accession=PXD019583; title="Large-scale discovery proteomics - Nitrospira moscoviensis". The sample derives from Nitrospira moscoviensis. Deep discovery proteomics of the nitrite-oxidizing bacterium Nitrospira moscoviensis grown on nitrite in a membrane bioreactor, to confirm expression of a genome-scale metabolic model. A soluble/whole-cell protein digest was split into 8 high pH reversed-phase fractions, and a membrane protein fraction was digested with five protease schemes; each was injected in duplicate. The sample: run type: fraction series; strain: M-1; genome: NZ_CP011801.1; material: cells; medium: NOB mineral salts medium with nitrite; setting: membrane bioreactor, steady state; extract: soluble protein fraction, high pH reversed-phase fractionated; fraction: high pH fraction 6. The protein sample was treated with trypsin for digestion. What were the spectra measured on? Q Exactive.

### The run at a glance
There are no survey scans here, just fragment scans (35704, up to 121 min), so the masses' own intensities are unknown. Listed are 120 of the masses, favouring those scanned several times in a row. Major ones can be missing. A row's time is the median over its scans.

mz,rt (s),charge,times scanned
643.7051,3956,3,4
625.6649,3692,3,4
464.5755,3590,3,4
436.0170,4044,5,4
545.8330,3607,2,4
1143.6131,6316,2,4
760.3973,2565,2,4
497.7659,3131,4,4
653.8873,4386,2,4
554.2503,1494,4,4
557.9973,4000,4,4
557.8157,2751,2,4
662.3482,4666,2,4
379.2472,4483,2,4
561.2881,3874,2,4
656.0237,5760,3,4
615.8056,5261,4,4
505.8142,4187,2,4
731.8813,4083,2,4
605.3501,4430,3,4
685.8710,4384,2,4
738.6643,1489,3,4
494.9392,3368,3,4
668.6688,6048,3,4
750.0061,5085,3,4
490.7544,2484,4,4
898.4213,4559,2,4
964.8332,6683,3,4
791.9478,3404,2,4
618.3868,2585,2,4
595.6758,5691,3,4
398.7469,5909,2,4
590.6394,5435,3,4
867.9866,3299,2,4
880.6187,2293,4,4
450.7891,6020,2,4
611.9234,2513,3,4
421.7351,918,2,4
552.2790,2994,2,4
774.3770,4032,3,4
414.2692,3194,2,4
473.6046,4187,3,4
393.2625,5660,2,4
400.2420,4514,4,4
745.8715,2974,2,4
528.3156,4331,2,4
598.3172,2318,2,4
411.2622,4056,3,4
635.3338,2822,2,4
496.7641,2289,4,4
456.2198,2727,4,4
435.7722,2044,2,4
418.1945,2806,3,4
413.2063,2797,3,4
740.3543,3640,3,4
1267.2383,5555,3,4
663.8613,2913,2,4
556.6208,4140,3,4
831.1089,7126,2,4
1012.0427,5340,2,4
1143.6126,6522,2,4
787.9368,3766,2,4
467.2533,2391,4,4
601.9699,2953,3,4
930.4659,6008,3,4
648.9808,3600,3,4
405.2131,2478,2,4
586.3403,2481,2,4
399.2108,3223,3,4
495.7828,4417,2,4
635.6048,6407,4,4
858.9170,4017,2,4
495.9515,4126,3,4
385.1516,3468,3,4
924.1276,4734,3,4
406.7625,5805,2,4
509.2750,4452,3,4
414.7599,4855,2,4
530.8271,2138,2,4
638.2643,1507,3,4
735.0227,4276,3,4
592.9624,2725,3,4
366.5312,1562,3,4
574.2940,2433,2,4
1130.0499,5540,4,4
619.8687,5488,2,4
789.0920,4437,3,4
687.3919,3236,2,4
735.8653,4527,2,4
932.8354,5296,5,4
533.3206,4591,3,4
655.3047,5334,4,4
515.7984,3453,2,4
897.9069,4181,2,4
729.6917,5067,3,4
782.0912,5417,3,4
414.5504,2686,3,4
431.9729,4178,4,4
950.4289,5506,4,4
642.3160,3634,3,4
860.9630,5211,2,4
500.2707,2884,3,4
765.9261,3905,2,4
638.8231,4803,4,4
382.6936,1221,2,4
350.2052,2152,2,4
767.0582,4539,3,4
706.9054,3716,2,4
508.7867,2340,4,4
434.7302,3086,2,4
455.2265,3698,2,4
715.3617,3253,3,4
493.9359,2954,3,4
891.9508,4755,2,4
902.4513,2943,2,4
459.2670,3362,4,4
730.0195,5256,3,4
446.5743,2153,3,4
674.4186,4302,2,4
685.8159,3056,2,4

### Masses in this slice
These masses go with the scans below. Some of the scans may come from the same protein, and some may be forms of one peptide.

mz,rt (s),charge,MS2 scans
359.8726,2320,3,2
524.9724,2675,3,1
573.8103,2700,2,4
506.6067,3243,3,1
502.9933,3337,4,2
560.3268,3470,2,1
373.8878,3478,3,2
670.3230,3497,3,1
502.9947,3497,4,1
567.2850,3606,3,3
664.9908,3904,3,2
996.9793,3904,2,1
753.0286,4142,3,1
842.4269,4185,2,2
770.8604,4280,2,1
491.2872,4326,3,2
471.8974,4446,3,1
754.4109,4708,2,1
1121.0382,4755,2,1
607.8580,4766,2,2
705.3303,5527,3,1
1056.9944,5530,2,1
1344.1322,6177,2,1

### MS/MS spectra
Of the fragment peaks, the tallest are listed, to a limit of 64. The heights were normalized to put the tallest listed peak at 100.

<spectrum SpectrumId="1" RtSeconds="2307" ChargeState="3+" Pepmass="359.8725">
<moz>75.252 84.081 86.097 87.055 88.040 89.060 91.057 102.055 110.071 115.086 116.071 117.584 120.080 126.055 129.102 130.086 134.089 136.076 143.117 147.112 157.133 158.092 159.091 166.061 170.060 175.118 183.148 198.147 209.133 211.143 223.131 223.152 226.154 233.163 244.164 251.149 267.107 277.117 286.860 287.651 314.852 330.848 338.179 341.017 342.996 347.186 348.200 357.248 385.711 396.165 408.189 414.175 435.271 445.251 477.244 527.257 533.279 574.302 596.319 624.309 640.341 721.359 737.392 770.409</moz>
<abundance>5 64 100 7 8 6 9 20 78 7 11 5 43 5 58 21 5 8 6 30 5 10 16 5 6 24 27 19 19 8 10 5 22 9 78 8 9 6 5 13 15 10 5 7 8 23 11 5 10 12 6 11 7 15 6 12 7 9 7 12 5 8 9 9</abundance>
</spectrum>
Candidate: PPLHEFLPK
ID confidence: 99%
Source protein: Pyruvate, phosphate dikinase (ppdK, A0A0K2GF53)
Marked peaks:
147.112  y1
244.164  y2
357.248  y3
770.409  y6
385.711  y6^2
445.251  b4
223.131  b4^2
574.302  b5
287.651  b5^2
721.359  b6
129.102  y1-H2O
130.086  y1-NH3
226.154  y2-H2O
183.148  int(PL-CO)
211.143  int(PL)
223.152  int(LH-CO)
251.149  int(LH)
267.107  int(HE)
277.117  int(EF)
348.200  int(PLH)
396.165  int(HEF-H2O)
414.175  int(HEF)
477.244  int(PLHE)
527.257  int(LHEF)
624.309  int(PLHEF)
737.392  int(PLHEFL)
84.081  K-NH3 immonium
86.097  L/I immonium
102.055  E immonium
110.071  H immonium
120.080  F immonium

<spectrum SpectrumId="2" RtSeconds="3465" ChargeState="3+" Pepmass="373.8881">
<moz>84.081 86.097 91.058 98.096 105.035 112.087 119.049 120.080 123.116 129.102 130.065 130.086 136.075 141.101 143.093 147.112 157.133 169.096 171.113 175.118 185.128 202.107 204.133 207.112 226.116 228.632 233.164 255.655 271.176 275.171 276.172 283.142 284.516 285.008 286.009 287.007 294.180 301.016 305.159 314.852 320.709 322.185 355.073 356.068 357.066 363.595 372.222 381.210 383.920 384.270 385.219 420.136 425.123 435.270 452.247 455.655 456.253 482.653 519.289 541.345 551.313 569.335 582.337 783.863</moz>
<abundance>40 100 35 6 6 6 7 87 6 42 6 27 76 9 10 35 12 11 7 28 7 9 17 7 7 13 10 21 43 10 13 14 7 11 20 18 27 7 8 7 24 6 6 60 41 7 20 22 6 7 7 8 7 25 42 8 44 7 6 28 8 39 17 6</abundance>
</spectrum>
Candidate: ALRDLVASFK
ID confidence: 99%
Source protein: Pyruvate, phosphate dikinase (ppdK, A0A0K2GF53)
Marked peaks:
147.112  y1
294.180  y2
381.210  y3
452.247  y4
551.313  y5
185.128  b2
456.253  b4
228.632  b4^2
569.335  b5
129.102  y1-H2O
130.086  y1-NH3
157.133  a2
541.345  a5
385.219  int(LRD)
84.081  K-NH3 immonium
86.097  L/I immonium
112.087  R-NH3 immonium
120.080  F immonium

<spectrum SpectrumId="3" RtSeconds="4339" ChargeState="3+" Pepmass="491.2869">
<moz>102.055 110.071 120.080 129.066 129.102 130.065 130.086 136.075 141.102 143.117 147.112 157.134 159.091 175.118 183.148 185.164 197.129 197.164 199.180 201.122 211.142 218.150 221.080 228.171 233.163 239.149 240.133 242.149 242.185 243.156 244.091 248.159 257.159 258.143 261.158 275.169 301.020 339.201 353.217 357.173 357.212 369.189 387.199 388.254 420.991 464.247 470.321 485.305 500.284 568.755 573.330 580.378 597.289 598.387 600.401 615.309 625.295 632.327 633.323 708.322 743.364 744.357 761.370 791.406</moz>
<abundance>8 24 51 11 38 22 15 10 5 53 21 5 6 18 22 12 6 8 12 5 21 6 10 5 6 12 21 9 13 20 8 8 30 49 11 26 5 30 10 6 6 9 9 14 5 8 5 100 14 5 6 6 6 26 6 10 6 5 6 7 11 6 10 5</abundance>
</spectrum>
Candidate: EKFLDQLLPLQK
ID confidence: 99%
Source protein: Pyruvate, phosphate dikinase (ppdK, A0A0K2GF53)
Marked peaks:
147.112  y1
275.169  y2
388.254  y3
485.305  y4
243.156  y4^2
598.387  y5
258.143  b2
633.323  b5
129.102  y1-H2O
130.086  y1-NH3
257.159  y2-H2O
240.133  b2-H2O
387.199  b3-H2O
500.284  b4-H2O
615.309  b5-H2O
743.364  b6-H2O
744.357  b6-NH3
102.055  a1
183.148  int(LP-CO)
211.142  int(LP)
233.163  int(FL-CO)
242.149  int(QL)
244.091  int(DQ)
261.158  int(FL)
339.201  int(PLQ)
357.173  int(LDQ)
120.080  F immonium

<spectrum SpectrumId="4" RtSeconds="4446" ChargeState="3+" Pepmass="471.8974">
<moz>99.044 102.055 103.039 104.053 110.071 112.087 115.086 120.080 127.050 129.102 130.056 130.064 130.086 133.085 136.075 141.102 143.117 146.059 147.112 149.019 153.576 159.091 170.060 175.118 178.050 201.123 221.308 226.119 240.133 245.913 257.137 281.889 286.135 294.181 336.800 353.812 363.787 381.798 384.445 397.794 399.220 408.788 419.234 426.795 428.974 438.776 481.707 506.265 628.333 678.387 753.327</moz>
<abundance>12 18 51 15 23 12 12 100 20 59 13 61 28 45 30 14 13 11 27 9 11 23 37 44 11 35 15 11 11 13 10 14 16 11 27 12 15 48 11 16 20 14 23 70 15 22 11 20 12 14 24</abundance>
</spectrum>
Candidate: LGLDYVSC[+57.0215]SPFR
ID confidence: 90%
Source protein: Pyruvate, phosphate dikinase (ppdK, A0A0K2GF53)
Marked peaks:
175.118  y1
419.234  y3
506.265  y4
753.327  y6
399.220  b4
143.117  a2
286.135  int(GLD)
112.087  R-NH3 immonium
120.080  F immonium
136.075  Y immonium

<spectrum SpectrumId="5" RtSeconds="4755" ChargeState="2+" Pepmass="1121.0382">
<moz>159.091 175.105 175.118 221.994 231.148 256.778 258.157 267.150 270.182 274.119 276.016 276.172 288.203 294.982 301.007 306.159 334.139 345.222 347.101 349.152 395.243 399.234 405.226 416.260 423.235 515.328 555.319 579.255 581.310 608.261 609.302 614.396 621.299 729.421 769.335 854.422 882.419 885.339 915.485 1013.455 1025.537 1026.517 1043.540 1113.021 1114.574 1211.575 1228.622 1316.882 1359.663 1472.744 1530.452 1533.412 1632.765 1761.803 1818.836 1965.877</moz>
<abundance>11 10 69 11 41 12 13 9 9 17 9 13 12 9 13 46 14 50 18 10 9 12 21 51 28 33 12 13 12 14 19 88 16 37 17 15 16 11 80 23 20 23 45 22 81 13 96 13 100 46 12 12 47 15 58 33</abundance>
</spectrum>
Candidate: KFFGEC[+57.0215]LMNAQGEDVVAGIR
ID confidence: 99%
Source protein: Pyruvate, phosphate dikinase (ppdK, A0A0K2GF53)
Marked peaks:
175.118  y1
288.203  y2
345.222  y3
416.260  y4
515.328  y5
614.396  y6
729.421  y7
915.485  y9
1043.540  y10
1114.574  y11
1228.622  y12
1359.663  y13
1472.744  y14
1632.765  y15
1761.803  y16
1818.836  y17
276.172  b2
423.235  b3
609.302  b5
769.335  b6
882.419  b7
1013.455  b8
399.234  y4-NH3
1025.537  y10-H2O
1026.517  y10-NH3
258.157  b2-H2O
405.226  b3-H2O
395.243  a3
854.422  a7
270.182  int(VVA)
274.119  int(C[+57.0215]L)
334.139  int(FGE)
347.101  int(GEC[+57.0215])

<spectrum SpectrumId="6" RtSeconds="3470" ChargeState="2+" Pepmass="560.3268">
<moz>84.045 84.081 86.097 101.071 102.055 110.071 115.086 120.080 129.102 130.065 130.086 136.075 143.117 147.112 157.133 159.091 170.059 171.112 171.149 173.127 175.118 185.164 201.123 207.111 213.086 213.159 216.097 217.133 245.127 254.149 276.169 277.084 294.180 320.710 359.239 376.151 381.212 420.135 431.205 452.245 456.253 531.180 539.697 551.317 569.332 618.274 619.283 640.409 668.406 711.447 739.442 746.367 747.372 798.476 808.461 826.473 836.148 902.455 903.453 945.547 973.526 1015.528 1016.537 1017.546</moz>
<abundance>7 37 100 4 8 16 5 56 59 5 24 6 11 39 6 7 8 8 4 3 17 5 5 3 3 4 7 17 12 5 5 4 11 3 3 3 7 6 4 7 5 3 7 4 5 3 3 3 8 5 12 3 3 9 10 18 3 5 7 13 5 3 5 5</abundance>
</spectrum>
Same neutral mass as scan 2, in a different charge state and at about the same time. The peaks in common include scan 2's b4, b5, y1, y2, y3, y4 and y5.
Candidate: ALRDLVASFK
ID confidence: 99%
Source protein: Pyruvate, phosphate dikinase (ppdK, A0A0K2GF53)
Marked peaks:
147.112  y1
294.180  y2
381.212  y3
452.245  y4
551.317  y5
456.253  b4
569.332  b5
668.406  b6
739.442  b7
826.473  b8
129.102  y1-H2O
130.086  y1-NH3
276.169  b5-H2O^2
808.461  b8-H2O
157.133  a2
640.409  a6
711.447  a7
798.476  a8
143.117  int(VA-CO)
171.112  int(VA)
185.164  int(LV-CO)
213.159  int(LV)
84.081  K-NH3 immonium
86.097  L/I immonium
120.080  F immonium

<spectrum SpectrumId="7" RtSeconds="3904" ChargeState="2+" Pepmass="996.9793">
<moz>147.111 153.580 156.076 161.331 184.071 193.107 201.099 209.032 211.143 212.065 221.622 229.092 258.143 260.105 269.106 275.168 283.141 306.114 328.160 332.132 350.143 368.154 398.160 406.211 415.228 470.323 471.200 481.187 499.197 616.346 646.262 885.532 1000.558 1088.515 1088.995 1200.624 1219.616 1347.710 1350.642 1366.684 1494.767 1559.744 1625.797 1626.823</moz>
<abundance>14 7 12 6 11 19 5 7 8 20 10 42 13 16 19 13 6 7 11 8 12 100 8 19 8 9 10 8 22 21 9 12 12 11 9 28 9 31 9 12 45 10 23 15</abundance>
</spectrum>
Candidate: TEHMFFAEDRIPIMQK
ID confidence: 99%
Source protein: Pyruvate, phosphate dikinase (ppdK, A0A0K2GF53)
Marked peaks:
147.111  y1
275.168  y2
406.211  y3
616.346  y5
885.532  y7
1000.558  y8
1200.624  y10
1347.710  y11
1494.767  y12
1625.797  y13
368.154  b3
499.197  b4
646.262  b5
258.143  y2-NH3
350.143  b3-H2O
481.187  b4-H2O
471.200  a4
211.143  int(IP)
260.105  int(MQ)
269.106  int(HM)

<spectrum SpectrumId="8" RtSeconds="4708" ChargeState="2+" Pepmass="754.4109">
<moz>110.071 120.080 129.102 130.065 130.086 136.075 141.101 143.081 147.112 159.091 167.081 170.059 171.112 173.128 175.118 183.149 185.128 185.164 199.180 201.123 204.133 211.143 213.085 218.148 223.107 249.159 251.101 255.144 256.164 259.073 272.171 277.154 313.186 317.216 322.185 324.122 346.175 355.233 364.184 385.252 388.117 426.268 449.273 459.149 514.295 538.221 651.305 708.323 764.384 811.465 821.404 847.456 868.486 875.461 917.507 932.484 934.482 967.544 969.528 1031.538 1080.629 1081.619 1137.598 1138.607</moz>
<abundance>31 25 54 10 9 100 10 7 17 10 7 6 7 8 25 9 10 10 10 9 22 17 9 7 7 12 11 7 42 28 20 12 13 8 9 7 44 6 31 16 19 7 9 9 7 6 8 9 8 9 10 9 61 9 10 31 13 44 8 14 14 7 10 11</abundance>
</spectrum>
Candidate: LSYLVGTM[+15.9949]IELPR
ID confidence: 99%
Source protein: Pyruvate, phosphate dikinase (ppdK, A0A0K2GF53)
Marked peaks:
175.118  y1
272.171  y2
385.252  y3
514.295  y4
875.461  y7
932.484  y8
1031.538  y9
201.123  b2
364.184  b3
255.144  y2-NH3
811.465  y7-CH4SO
868.486  y8-CH4SO
1080.629  y10-CH4SO
346.175  b3-H2O
173.128  a2
136.075  Y immonium

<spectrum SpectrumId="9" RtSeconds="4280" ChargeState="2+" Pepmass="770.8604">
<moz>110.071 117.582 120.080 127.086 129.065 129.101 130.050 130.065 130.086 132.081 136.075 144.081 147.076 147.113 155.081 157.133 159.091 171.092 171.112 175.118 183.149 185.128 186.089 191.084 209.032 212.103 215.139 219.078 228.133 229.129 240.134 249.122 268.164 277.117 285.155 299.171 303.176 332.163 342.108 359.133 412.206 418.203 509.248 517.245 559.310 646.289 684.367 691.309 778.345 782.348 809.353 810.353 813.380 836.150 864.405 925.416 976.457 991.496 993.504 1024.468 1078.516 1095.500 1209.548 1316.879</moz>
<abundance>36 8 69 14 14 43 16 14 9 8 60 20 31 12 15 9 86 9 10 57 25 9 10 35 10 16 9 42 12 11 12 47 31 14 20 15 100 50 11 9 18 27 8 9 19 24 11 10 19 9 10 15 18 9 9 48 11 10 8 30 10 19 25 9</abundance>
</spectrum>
Candidate: M[+15.9949]AINAVFSSWN[+0.9840]GAR
ID confidence: 99%
Source protein: Pyruvate, phosphate dikinase (ppdK, A0A0K2GF53)
Marked peaks:
175.118  y1
303.176  y3
418.203  y4
691.309  y6
778.345  y7
925.416  y8
1024.468  y9
1095.500  y10
1209.548  y11
219.078  b2
332.163  b3
517.245  b5
229.129  y2-NH3
1078.516  y10-NH3
155.081  b2-CH4SO
268.164  b3-CH4SO
191.084  a2
129.065  int(GA)
157.133  int(AI-CO)
171.112  int(AV)
185.128  int(AI)
228.133  int(IN)
285.155  int(NAV)
299.171  int(AIN)
359.133  int(WN[+0.9840]G)
120.080  F immonium
159.091  W immonium

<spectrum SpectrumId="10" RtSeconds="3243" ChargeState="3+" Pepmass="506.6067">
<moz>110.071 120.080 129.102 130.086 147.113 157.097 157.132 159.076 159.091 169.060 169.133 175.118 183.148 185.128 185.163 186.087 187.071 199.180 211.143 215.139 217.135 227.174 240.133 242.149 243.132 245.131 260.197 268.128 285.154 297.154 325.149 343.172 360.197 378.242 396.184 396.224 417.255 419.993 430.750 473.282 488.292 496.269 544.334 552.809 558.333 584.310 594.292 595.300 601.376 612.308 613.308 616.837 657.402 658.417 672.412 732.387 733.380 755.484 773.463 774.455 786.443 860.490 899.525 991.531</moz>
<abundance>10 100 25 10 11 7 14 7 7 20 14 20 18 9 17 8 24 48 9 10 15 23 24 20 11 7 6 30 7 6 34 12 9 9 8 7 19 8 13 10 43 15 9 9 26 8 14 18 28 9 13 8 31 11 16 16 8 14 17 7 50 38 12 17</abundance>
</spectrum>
Candidate: EGVGALMSTAIAGGRK
ID confidence: 99%
Source protein: Pyruvate, phosphate dikinase (ppdK, A0A0K2GF53)
Marked peaks:
147.113  y1
417.255  y4
488.292  y5
601.376  y6
672.412  y7
773.463  y8
860.490  y9
430.750  y9^2
991.531  y10
496.269  y10^2
552.809  y11^2
616.837  y13^2
187.071  b2
129.102  y1-H2O
130.086  y1-NH3
169.060  b2-H2O
268.128  b3-H2O
325.149  b4-H2O
396.184  b5-H2O
159.076  a2
186.087  int(AGG)
242.149  int(GAL)
285.154  int(GVGA)

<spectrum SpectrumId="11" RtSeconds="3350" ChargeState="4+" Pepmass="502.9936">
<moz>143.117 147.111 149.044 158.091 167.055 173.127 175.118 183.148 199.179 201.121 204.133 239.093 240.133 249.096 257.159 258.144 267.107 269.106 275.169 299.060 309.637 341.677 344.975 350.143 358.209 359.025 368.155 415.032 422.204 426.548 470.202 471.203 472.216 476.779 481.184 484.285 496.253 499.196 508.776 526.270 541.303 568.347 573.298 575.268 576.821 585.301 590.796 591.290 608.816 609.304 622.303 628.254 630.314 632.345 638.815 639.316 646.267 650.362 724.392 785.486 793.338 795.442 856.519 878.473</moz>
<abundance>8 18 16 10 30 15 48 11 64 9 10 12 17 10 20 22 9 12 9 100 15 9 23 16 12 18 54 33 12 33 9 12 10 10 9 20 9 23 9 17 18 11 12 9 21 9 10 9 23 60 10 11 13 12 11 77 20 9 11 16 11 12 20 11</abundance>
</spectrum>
Compared with scan 7, this peptide measures about 16.00 Da heavier. The peaks in common include that scan's b3, b4, b5, y1 and y2. Shifted by that mass: that scan's y3 to 422.204, y5 to 632.345.
Candidate: TEHMFFAEDRIPIM[+15.9949]QK
ID confidence: 99%
Source protein: Pyruvate, phosphate dikinase (ppdK, A0A0K2GF53)
Marked peaks:
147.111  y1
275.169  y2
422.204  y3
632.345  y5
508.776  y8^2
573.298  y9^2
608.816  y10^2
368.155  b3
499.196  b4
646.267  b5
793.338  b6
257.159  y2-H2O
258.144  y2-NH3
358.209  y3-CH4SO
476.779  y8-CH4SO^2
541.303  y9-CH4SO^2
576.821  y10-CH4SO^2
350.143  b3-H2O
481.184  b4-H2O
628.254  b5-H2O
472.216  int(AEDR)

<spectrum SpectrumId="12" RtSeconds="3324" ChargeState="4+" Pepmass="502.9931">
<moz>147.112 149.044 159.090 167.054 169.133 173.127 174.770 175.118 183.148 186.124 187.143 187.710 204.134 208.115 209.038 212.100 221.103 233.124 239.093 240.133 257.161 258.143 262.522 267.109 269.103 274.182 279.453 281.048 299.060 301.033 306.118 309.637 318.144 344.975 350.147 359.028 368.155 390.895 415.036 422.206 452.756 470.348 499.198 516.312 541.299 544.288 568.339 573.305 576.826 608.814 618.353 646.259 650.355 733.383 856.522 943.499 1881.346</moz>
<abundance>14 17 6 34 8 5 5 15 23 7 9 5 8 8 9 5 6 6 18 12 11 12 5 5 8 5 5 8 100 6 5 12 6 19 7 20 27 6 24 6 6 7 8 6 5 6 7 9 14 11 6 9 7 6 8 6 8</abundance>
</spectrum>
The same precursor as scan 11 and at about the same time. Recurring here: scan 11's b3, b4, b5, y1, y3, y9^2 and y10^2.
Candidate: TEHMFFAEDRIPIM[+15.9949]QK
ID confidence: 90%
Source protein: Pyruvate, phosphate dikinase (ppdK, A0A0K2GF53)
Marked peaks:
147.112  y1
422.206  y3
573.305  y9^2
608.814  y10^2
368.155  b3
499.198  b4
646.259  b5
257.161  y2-H2O
258.143  y2-NH3
568.339  y5-CH4SO
541.299  y9-CH4SO^2
350.147  b3-H2O

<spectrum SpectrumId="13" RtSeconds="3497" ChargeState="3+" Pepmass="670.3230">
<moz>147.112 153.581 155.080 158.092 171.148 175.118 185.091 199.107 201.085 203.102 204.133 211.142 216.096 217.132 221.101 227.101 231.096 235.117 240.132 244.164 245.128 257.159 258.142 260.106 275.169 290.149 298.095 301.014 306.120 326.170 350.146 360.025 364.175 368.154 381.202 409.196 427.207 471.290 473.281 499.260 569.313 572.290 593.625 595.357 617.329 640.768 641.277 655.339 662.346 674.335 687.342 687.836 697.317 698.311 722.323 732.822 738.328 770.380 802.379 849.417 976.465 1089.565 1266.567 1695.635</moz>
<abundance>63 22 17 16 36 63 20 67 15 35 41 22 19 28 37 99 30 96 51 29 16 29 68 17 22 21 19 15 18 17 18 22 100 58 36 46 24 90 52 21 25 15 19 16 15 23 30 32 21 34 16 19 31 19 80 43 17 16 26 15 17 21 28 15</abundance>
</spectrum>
The same neutral mass as scan 11, in a different charge state, but 2 min later. A modification may sit on another residue here, which would move the fragments between the two sites. Recurring here: that scan's b3, y1 and y2.
Candidate: TEHM[+15.9949]FFAEDRIPIMQK
ID confidence: 90%
Source protein: Pyruvate, phosphate dikinase (ppdK, A0A0K2GF53)
Marked peaks:
147.112  y1
275.169  y2
593.625  y14^3
231.096  b2
368.154  b3
640.768  b10^2
697.317  b11^2
802.379  b13^2
257.159  y2-H2O
258.142  y2-NH3
350.146  b3-H2O
203.102  a2

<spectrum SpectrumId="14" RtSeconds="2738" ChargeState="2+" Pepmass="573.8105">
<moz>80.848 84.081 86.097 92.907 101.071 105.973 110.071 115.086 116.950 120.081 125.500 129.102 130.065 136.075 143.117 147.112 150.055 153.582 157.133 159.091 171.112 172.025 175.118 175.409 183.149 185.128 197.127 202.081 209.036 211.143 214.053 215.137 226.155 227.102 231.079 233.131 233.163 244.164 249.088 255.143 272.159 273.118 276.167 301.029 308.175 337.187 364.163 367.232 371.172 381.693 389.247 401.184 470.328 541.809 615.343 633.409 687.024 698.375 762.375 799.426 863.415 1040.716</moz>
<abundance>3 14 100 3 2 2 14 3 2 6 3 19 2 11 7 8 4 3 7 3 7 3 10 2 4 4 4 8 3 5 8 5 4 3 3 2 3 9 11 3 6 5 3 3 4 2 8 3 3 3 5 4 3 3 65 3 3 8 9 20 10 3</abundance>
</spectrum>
Candidate: LGITM[+15.9949]PEITR
ID confidence: 99%
Source protein: Pyruvate, phosphate dikinase (ppdK, A0A0K2GF53)
Marked peaks:
175.118  y1
276.167  y2
389.247  y3
615.343  y5
308.175  y5^2
762.375  y6
381.693  y6^2
171.112  b2
698.375  y6-CH4SO
799.426  y7-CH4SO
367.232  b4-H2O
143.117  a2
541.809  parent-CH4SO^2
197.127  int(IT-H2O)
215.137  int(IT)
227.102  int(PE)
231.079  int(TM[+15.9949]-H2O)
249.088  int(TM[+15.9949])
272.159  int(GIT)
86.097  L/I immonium

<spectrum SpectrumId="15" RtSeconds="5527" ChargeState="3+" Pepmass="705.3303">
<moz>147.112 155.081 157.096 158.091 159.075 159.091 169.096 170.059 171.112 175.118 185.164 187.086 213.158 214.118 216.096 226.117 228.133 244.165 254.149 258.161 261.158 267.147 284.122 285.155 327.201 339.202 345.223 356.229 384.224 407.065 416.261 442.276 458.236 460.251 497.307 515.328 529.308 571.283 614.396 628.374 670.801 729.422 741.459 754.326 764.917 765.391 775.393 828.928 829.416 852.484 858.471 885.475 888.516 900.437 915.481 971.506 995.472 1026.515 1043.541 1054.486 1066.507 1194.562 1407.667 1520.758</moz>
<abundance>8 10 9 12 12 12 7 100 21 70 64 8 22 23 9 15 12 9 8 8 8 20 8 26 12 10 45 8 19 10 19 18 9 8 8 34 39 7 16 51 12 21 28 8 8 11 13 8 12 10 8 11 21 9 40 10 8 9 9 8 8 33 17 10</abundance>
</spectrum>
Candidate: FFGEC[+57.0215]LMNAQGEDVVAGIR picked at isotope +1
ID confidence: 98%
Source protein: Pyruvate, phosphate dikinase (ppdK, A0A0K2GF53)
Marked peaks:
175.118  y1
345.223  y3
416.261  y4
515.328  y5
614.396  y6
729.422  y7
858.471  y8
915.481  y9
1043.541  y10
754.326  b6
158.091  y1-NH3
1026.515  y10-NH3
267.147  a2
228.133  int(VAG)
327.201  int(VVAG)

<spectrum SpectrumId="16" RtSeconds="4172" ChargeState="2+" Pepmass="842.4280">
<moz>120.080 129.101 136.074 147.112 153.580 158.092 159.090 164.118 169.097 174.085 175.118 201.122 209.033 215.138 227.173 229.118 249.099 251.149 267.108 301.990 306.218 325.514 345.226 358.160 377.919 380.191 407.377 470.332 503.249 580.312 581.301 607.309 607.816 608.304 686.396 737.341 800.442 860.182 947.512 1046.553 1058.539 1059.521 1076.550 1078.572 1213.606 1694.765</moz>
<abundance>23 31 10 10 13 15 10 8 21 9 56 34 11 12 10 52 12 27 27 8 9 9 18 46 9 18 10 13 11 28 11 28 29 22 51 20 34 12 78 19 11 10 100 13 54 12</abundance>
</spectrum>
Candidate: VEELHEFNPMLGLR
ID confidence: 99%
Source protein: Pyruvate, phosphate dikinase (ppdK, A0A0K2GF53)
Marked peaks:
175.118  y1
345.226  y3
686.396  y6
800.442  y7
947.512  y8
1076.550  y9
1213.606  y10
607.309  y10^2
229.118  b2
358.160  b3
608.304  b5
737.341  b6
158.092  y1-NH3
1058.539  y9-H2O
1059.521  y9-NH3
201.122  a2
249.099  int(HE-H2O)
251.149  int(LH)
267.108  int(HE)
380.191  int(ELH)
120.080  F immonium
607.816  y10^2 13C

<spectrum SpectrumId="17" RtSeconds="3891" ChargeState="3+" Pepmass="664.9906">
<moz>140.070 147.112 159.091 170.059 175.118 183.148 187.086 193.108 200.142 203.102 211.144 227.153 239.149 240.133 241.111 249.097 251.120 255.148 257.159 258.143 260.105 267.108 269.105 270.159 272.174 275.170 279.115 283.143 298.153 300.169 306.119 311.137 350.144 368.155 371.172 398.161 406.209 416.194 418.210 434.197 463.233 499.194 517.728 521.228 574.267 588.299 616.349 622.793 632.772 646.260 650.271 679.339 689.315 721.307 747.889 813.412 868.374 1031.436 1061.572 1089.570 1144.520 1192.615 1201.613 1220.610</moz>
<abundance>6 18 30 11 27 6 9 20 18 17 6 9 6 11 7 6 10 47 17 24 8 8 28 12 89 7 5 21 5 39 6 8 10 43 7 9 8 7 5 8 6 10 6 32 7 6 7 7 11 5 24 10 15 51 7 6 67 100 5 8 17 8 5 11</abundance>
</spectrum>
Same neutral mass as scan 7, at another charge and at about the same time. The peaks in common include that scan's b3, b4, b5, y1, y2, y3 and y5.
Candidate: TEHMFFAEDRIPIMQK
ID confidence: 99%
Source protein: Pyruvate, phosphate dikinase (ppdK, A0A0K2GF53)
Marked peaks:
147.112  y1
275.170  y2
406.209  y3
616.349  y5
747.889  y12^2
813.412  y13^2
368.155  b3
499.194  b4
646.260  b5
632.772  b10^2
689.315  b11^2
257.159  y2-H2O
258.143  y2-NH3
350.144  b3-H2O
203.102  a2
Looks chimeric with: WLYFAESGSDR/2 at m/z 665.80, with y1 175.118, b2 300.169, y4 434.197, b3 463.233, y5 521.228, y6 650.271, y7 721.307, y8 868.374, y9 1031.436, y10 1144.520

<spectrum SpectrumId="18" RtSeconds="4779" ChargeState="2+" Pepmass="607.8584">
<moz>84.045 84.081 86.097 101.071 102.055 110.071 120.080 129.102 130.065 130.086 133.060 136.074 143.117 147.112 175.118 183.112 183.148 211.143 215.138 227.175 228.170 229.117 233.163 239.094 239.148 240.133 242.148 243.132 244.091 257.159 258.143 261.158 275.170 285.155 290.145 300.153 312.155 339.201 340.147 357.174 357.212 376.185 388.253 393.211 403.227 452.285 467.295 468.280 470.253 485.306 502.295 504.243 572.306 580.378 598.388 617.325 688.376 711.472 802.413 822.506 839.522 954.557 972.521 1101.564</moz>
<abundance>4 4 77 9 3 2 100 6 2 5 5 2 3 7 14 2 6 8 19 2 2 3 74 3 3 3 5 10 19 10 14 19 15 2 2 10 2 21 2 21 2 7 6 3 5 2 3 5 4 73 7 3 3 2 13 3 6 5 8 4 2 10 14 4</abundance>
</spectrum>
Relative to scan 3, the neutral mass is about 257.14 Da lighter. Shared peaks include that scan's y1, y2, y3, y4 and y5. Shifted by that mass: that scan's b5 to 376.185 (b3 here).
Candidate: FLDQLLPLQK
ID confidence: 99%
Source protein: Pyruvate, phosphate dikinase (ppdK, A0A0K2GF53)
Marked peaks:
147.112  y1
275.170  y2
388.253  y3
485.306  y4
598.388  y5
711.472  y6
839.522  y7
954.557  y8
261.158  b2
376.185  b3
504.243  b4
617.325  b5
129.102  y1-H2O
130.086  y1-NH3
257.159  y2-H2O
258.143  y2-NH3
467.295  y4-H2O
468.280  y4-NH3
822.506  y7-NH3
233.163  a2
183.148  int(LP-CO)
211.143  int(LP)
227.175  int(LL)
229.117  int(LD)
242.148  int(QL)
244.091  int(DQ)
339.201  int(PLQ)
357.174  int(LDQ)
452.285  int(QLLP)
84.045  Q-NH3 immonium
84.081  K-NH3 immonium
86.097  L/I immonium
101.071  Q immonium
120.080  F immonium
Looks chimeric with: IEGLNWVLDR/2 at m/z 607.83, with y1 175.118, b2 243.132, y2 290.145, b3 300.153, y3 403.227, y4 502.295, y5 688.376, y6 802.413, y8 972.521, y9 1101.564

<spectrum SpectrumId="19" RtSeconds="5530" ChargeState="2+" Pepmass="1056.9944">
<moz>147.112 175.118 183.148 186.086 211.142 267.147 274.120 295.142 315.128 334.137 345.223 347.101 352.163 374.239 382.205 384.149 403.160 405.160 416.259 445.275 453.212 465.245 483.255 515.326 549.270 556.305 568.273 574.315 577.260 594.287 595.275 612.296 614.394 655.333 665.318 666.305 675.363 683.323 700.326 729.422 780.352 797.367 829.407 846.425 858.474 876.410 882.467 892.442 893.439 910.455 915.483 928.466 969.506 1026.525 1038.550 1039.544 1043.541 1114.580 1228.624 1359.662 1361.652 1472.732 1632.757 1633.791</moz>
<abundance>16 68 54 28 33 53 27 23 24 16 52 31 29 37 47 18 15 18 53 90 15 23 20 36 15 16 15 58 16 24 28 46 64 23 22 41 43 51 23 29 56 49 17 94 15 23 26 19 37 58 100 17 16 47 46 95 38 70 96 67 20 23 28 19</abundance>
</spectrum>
Against scan 5, this peptide measures about 128.09 Da lighter. Recurring here: scan 5's y7, y9, y10, y11, y12, y13, y14 and y15. Shifted by that mass: scan 5's b3 to 295.142 (b2 here).
Candidate: FFGEC[+57.0215]LMNAQGEDVVAGIR
ID confidence: 99%
Source protein: Pyruvate, phosphate dikinase (ppdK, A0A0K2GF53)
Marked peaks:
175.118  y1
345.223  y3
416.259  y4
515.326  y5
614.394  y6
729.422  y7
915.483  y9
1043.541  y10
1114.580  y11
1228.624  y12
1359.662  y13
1472.732  y14
1632.757  y15
295.142  b2
352.163  b3
1026.525  y10-NH3
267.147  a2
315.128  int(QGE)
334.137  int(FGE)
347.101  int(GEC[+57.0215])
403.160  int(EC[+57.0215]L)
405.160  int(C[+57.0215]LM)

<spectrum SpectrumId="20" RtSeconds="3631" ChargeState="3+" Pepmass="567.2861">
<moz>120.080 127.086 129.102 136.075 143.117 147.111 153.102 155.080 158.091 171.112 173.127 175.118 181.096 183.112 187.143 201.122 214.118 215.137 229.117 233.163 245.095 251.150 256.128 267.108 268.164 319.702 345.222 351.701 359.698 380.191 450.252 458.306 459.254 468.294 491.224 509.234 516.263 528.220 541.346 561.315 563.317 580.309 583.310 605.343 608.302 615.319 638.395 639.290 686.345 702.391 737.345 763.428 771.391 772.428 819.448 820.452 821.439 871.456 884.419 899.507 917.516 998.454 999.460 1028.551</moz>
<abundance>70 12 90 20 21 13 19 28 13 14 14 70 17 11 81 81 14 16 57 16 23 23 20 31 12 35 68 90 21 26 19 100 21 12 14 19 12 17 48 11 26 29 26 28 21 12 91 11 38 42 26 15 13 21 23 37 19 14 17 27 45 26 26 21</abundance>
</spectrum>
Against scan 16, the neutral mass is about 16.00 Da heavier. The peaks in common include scan 16's b2, b5, b6, y1 and y3. Moved by the same mass: that scan's y6 to 702.391.
Candidate: VEELHEFNPM[+15.9949]LGLR
ID confidence: 99%
Source protein: Pyruvate, phosphate dikinase (ppdK, A0A0K2GF53)
Marked peaks:
175.118  y1
345.222  y3
458.306  y4
605.343  y5
702.391  y6
351.701  y6^2
229.117  b2
608.302  b5
737.345  b6
884.419  b7
998.454  b8
158.091  y1-NH3
541.346  y5-CH4SO
638.395  y6-CH4SO
319.702  y6-CH4SO^2
899.507  y8-CH4SO
1028.551  y9-CH4SO
491.224  b8-NH3^2
201.122  a2
580.309  a5
380.191  int(ELH)
509.234  int(EELH)
528.220  int(HEFN)
120.080  F immonium
999.460  b8 13C

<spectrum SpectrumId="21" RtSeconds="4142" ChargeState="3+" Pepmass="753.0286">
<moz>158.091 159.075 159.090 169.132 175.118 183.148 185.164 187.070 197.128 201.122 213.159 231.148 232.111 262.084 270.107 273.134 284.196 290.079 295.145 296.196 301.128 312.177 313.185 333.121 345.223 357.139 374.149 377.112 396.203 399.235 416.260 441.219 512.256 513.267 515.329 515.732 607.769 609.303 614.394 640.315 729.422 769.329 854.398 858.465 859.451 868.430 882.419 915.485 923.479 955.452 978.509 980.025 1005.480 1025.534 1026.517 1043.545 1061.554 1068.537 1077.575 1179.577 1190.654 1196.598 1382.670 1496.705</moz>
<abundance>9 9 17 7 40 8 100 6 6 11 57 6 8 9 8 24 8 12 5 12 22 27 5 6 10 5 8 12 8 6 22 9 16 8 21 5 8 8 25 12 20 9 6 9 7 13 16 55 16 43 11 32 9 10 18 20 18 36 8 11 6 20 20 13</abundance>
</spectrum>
Compared with scan 5, the neutral mass is about 16.00 Da heavier. Recurring here: that scan's y1, y3, y4, y5, y6, y7, y9 and y10.
Candidate: KFFGEC[+57.0215]LM[+15.9949]NAQGEDVVAGIR
ID confidence: 99%
Source protein: Pyruvate, phosphate dikinase (ppdK, A0A0K2GF53)
Marked peaks:
175.118  y1
345.223  y3
416.260  y4
515.329  y5
614.394  y6
729.422  y7
858.465  y8
915.485  y9
1043.545  y10
609.303  b5
769.329  b6
882.419  b7
607.769  b10^2
158.091  y1-NH3
399.235  y4-NH3
1025.534  y10-H2O
1026.517  y10-NH3
513.267  y10-H2O^2
333.121  int(M[+15.9949]NA)
Looks chimeric with: LVASEC[+57.0215]VNWQLSDLQAEHR/3 at m/z 752.36, with b2 213.159, b3 284.196, y2 312.177, y3 441.219, y4 512.256, y5 640.315, y7 868.430, y8 955.452, y9 1068.537, y10 1196.598, y11 1382.670

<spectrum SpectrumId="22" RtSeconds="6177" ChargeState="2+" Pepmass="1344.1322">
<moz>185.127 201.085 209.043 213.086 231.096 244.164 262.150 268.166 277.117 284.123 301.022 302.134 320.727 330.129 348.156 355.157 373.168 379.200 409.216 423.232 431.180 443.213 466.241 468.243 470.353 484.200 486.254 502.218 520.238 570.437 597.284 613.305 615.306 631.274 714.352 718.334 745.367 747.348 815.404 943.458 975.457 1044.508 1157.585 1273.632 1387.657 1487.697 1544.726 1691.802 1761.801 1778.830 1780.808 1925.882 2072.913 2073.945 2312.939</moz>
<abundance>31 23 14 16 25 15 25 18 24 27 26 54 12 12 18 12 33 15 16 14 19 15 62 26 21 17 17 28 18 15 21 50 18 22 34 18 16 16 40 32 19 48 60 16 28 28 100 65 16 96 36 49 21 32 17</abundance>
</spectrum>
Candidate: IATEAEFFSFGTNDLTQTTFGFSR
ID confidence: 99%
Source protein: Pyruvate, phosphate dikinase (ppdK, A0A0K2GF53)
Marked peaks:
262.150  y2
409.216  y3
466.241  y4
613.305  y5
714.352  y6
815.404  y7
943.458  y8
1044.508  y9
1157.585  y10
1487.697  y13
1544.726  y14
1691.802  y15
1778.830  y16
1925.882  y17
185.127  b2
486.254  b5
1761.801  y16-NH3
268.166  b3-H2O
468.243  b5-H2O
597.284  b6-H2O
201.085  int(EA)
213.086  int(TE-H2O)
231.096  int(TE)
277.117  int(EF)
284.123  int(ATE-H2O)
302.134  int(ATE)
330.129  int(EAE)
348.156  int(AEF)
373.168  int(ATEA)

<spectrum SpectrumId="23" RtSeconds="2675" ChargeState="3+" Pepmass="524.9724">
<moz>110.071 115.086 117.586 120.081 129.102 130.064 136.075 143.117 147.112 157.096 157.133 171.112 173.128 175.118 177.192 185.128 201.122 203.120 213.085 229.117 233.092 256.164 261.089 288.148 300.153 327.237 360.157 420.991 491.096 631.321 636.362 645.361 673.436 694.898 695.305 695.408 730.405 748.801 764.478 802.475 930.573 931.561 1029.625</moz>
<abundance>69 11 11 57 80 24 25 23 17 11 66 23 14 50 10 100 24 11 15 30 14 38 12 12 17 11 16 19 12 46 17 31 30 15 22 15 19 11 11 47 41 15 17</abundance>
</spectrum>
Candidate: IAVEMVKEGLISKR
ID confidence: 99%
Source protein: Pyruvate, phosphate dikinase (ppdK, A0A0K2GF53)
Marked peaks:
175.118  y1
673.436  y6
802.475  y7
930.573  y8
1029.625  y9
645.361  y11^2
694.898  y12^2
730.405  y13^2
185.128  b2
636.362  y11-H2O^2
157.133  a2
300.153  int(AVE)
360.157  int(VEM)

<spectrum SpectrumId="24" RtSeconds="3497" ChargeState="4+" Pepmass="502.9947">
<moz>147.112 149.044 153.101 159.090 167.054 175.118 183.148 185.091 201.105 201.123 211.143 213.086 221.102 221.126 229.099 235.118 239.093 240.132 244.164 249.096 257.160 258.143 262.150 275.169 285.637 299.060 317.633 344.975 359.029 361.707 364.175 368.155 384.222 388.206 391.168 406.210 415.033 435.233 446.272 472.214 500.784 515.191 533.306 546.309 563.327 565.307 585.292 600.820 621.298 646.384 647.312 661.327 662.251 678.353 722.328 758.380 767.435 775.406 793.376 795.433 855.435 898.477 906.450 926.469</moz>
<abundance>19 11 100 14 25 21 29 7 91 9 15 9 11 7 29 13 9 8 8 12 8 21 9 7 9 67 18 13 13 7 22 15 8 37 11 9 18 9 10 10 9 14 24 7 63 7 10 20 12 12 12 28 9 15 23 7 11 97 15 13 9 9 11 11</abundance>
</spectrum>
Same neutral mass as scan 13, at another charge and at about the same time. The peaks in common include scan 13's b3, y1 and y2.
Candidate: TEHM[+15.9949]FFAEDRIPIMQK
ID confidence: 90%
Source protein: Pyruvate, phosphate dikinase (ppdK, A0A0K2GF53)
Marked peaks:
147.112  y1
275.169  y2
406.210  y3
500.784  y8^2
565.307  y9^2
600.820  y10^2
368.155  b3
515.191  b4
662.251  b5
257.160  y2-H2O
258.143  y2-NH3
213.086  b2-H2O
249.096  b4-H2O^2
793.376  b13-H2O^2

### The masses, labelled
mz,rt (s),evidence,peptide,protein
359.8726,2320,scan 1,PPLHEFLPK,ppdK
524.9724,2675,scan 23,IAVEMVKEGLISKR,ppdK
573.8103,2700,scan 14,LGITM[+15.9949]PEITR,ppdK
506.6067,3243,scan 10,EGVGALMSTAIAGGRK,ppdK
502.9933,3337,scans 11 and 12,TEHMFFAEDRIPIM[+15.9949]QK,ppdK
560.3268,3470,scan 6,ALRDLVASFK,ppdK
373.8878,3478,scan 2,ALRDLVASFK,ppdK
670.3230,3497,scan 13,TEHM[+15.9949]FFAEDRIPIMQK,ppdK
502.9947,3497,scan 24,TEHM[+15.9949]FFAEDRIPIMQK,ppdK
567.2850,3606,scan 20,VEELHEFNPM[+15.9949]LGLR,ppdK
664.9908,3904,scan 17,TEHMFFAEDRIPIMQK,ppdK
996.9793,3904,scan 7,TEHMFFAEDRIPIMQK,ppdK
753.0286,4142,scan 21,KFFGEC[+57.0215]LM[+15.9949]NAQGEDVVAGIR,ppdK
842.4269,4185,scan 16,VEELHEFNPMLGLR,ppdK
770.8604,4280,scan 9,M[+15.9949]AINAVFSSWN[+0.9840]GAR,ppdK
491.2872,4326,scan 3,EKFLDQLLPLQK,ppdK
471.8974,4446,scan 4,LGLDYVSC[+57.0215]SPFR,ppdK
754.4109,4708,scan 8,LSYLVGTM[+15.9949]IELPR,ppdK
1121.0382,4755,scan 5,KFFGEC[+57.0215]LMNAQGEDVVAGIR,ppdK
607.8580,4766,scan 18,FLDQLLPLQK,ppdK
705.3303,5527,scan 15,FFGEC[+57.0215]LMNAQGEDVVAGIR picked at isotope +1,ppdK
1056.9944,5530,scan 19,FFGEC[+57.0215]LMNAQGEDVVAGIR,ppdK
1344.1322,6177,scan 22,IATEAEFFSFGTNDLTQTTFGFSR,ppdK

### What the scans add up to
- Scans 1, 2, 3, 4, 5, 6, 7, 8, 9, 10, 11, 12, 13, 14, 15, 16, 17, 18, 19, 20, 21, 22, 23 and 24: 15 peptides of Pyruvate, phosphate dikinase (ppdK, A0A0K2GF53). These scans cover residues 180-189, 210-223, 271-290, 353-366, 580-595, 606-617, 639-647, 678-691, 695-704, 761-773, 781-804, 831-846 and 872-883 of its 935 residues.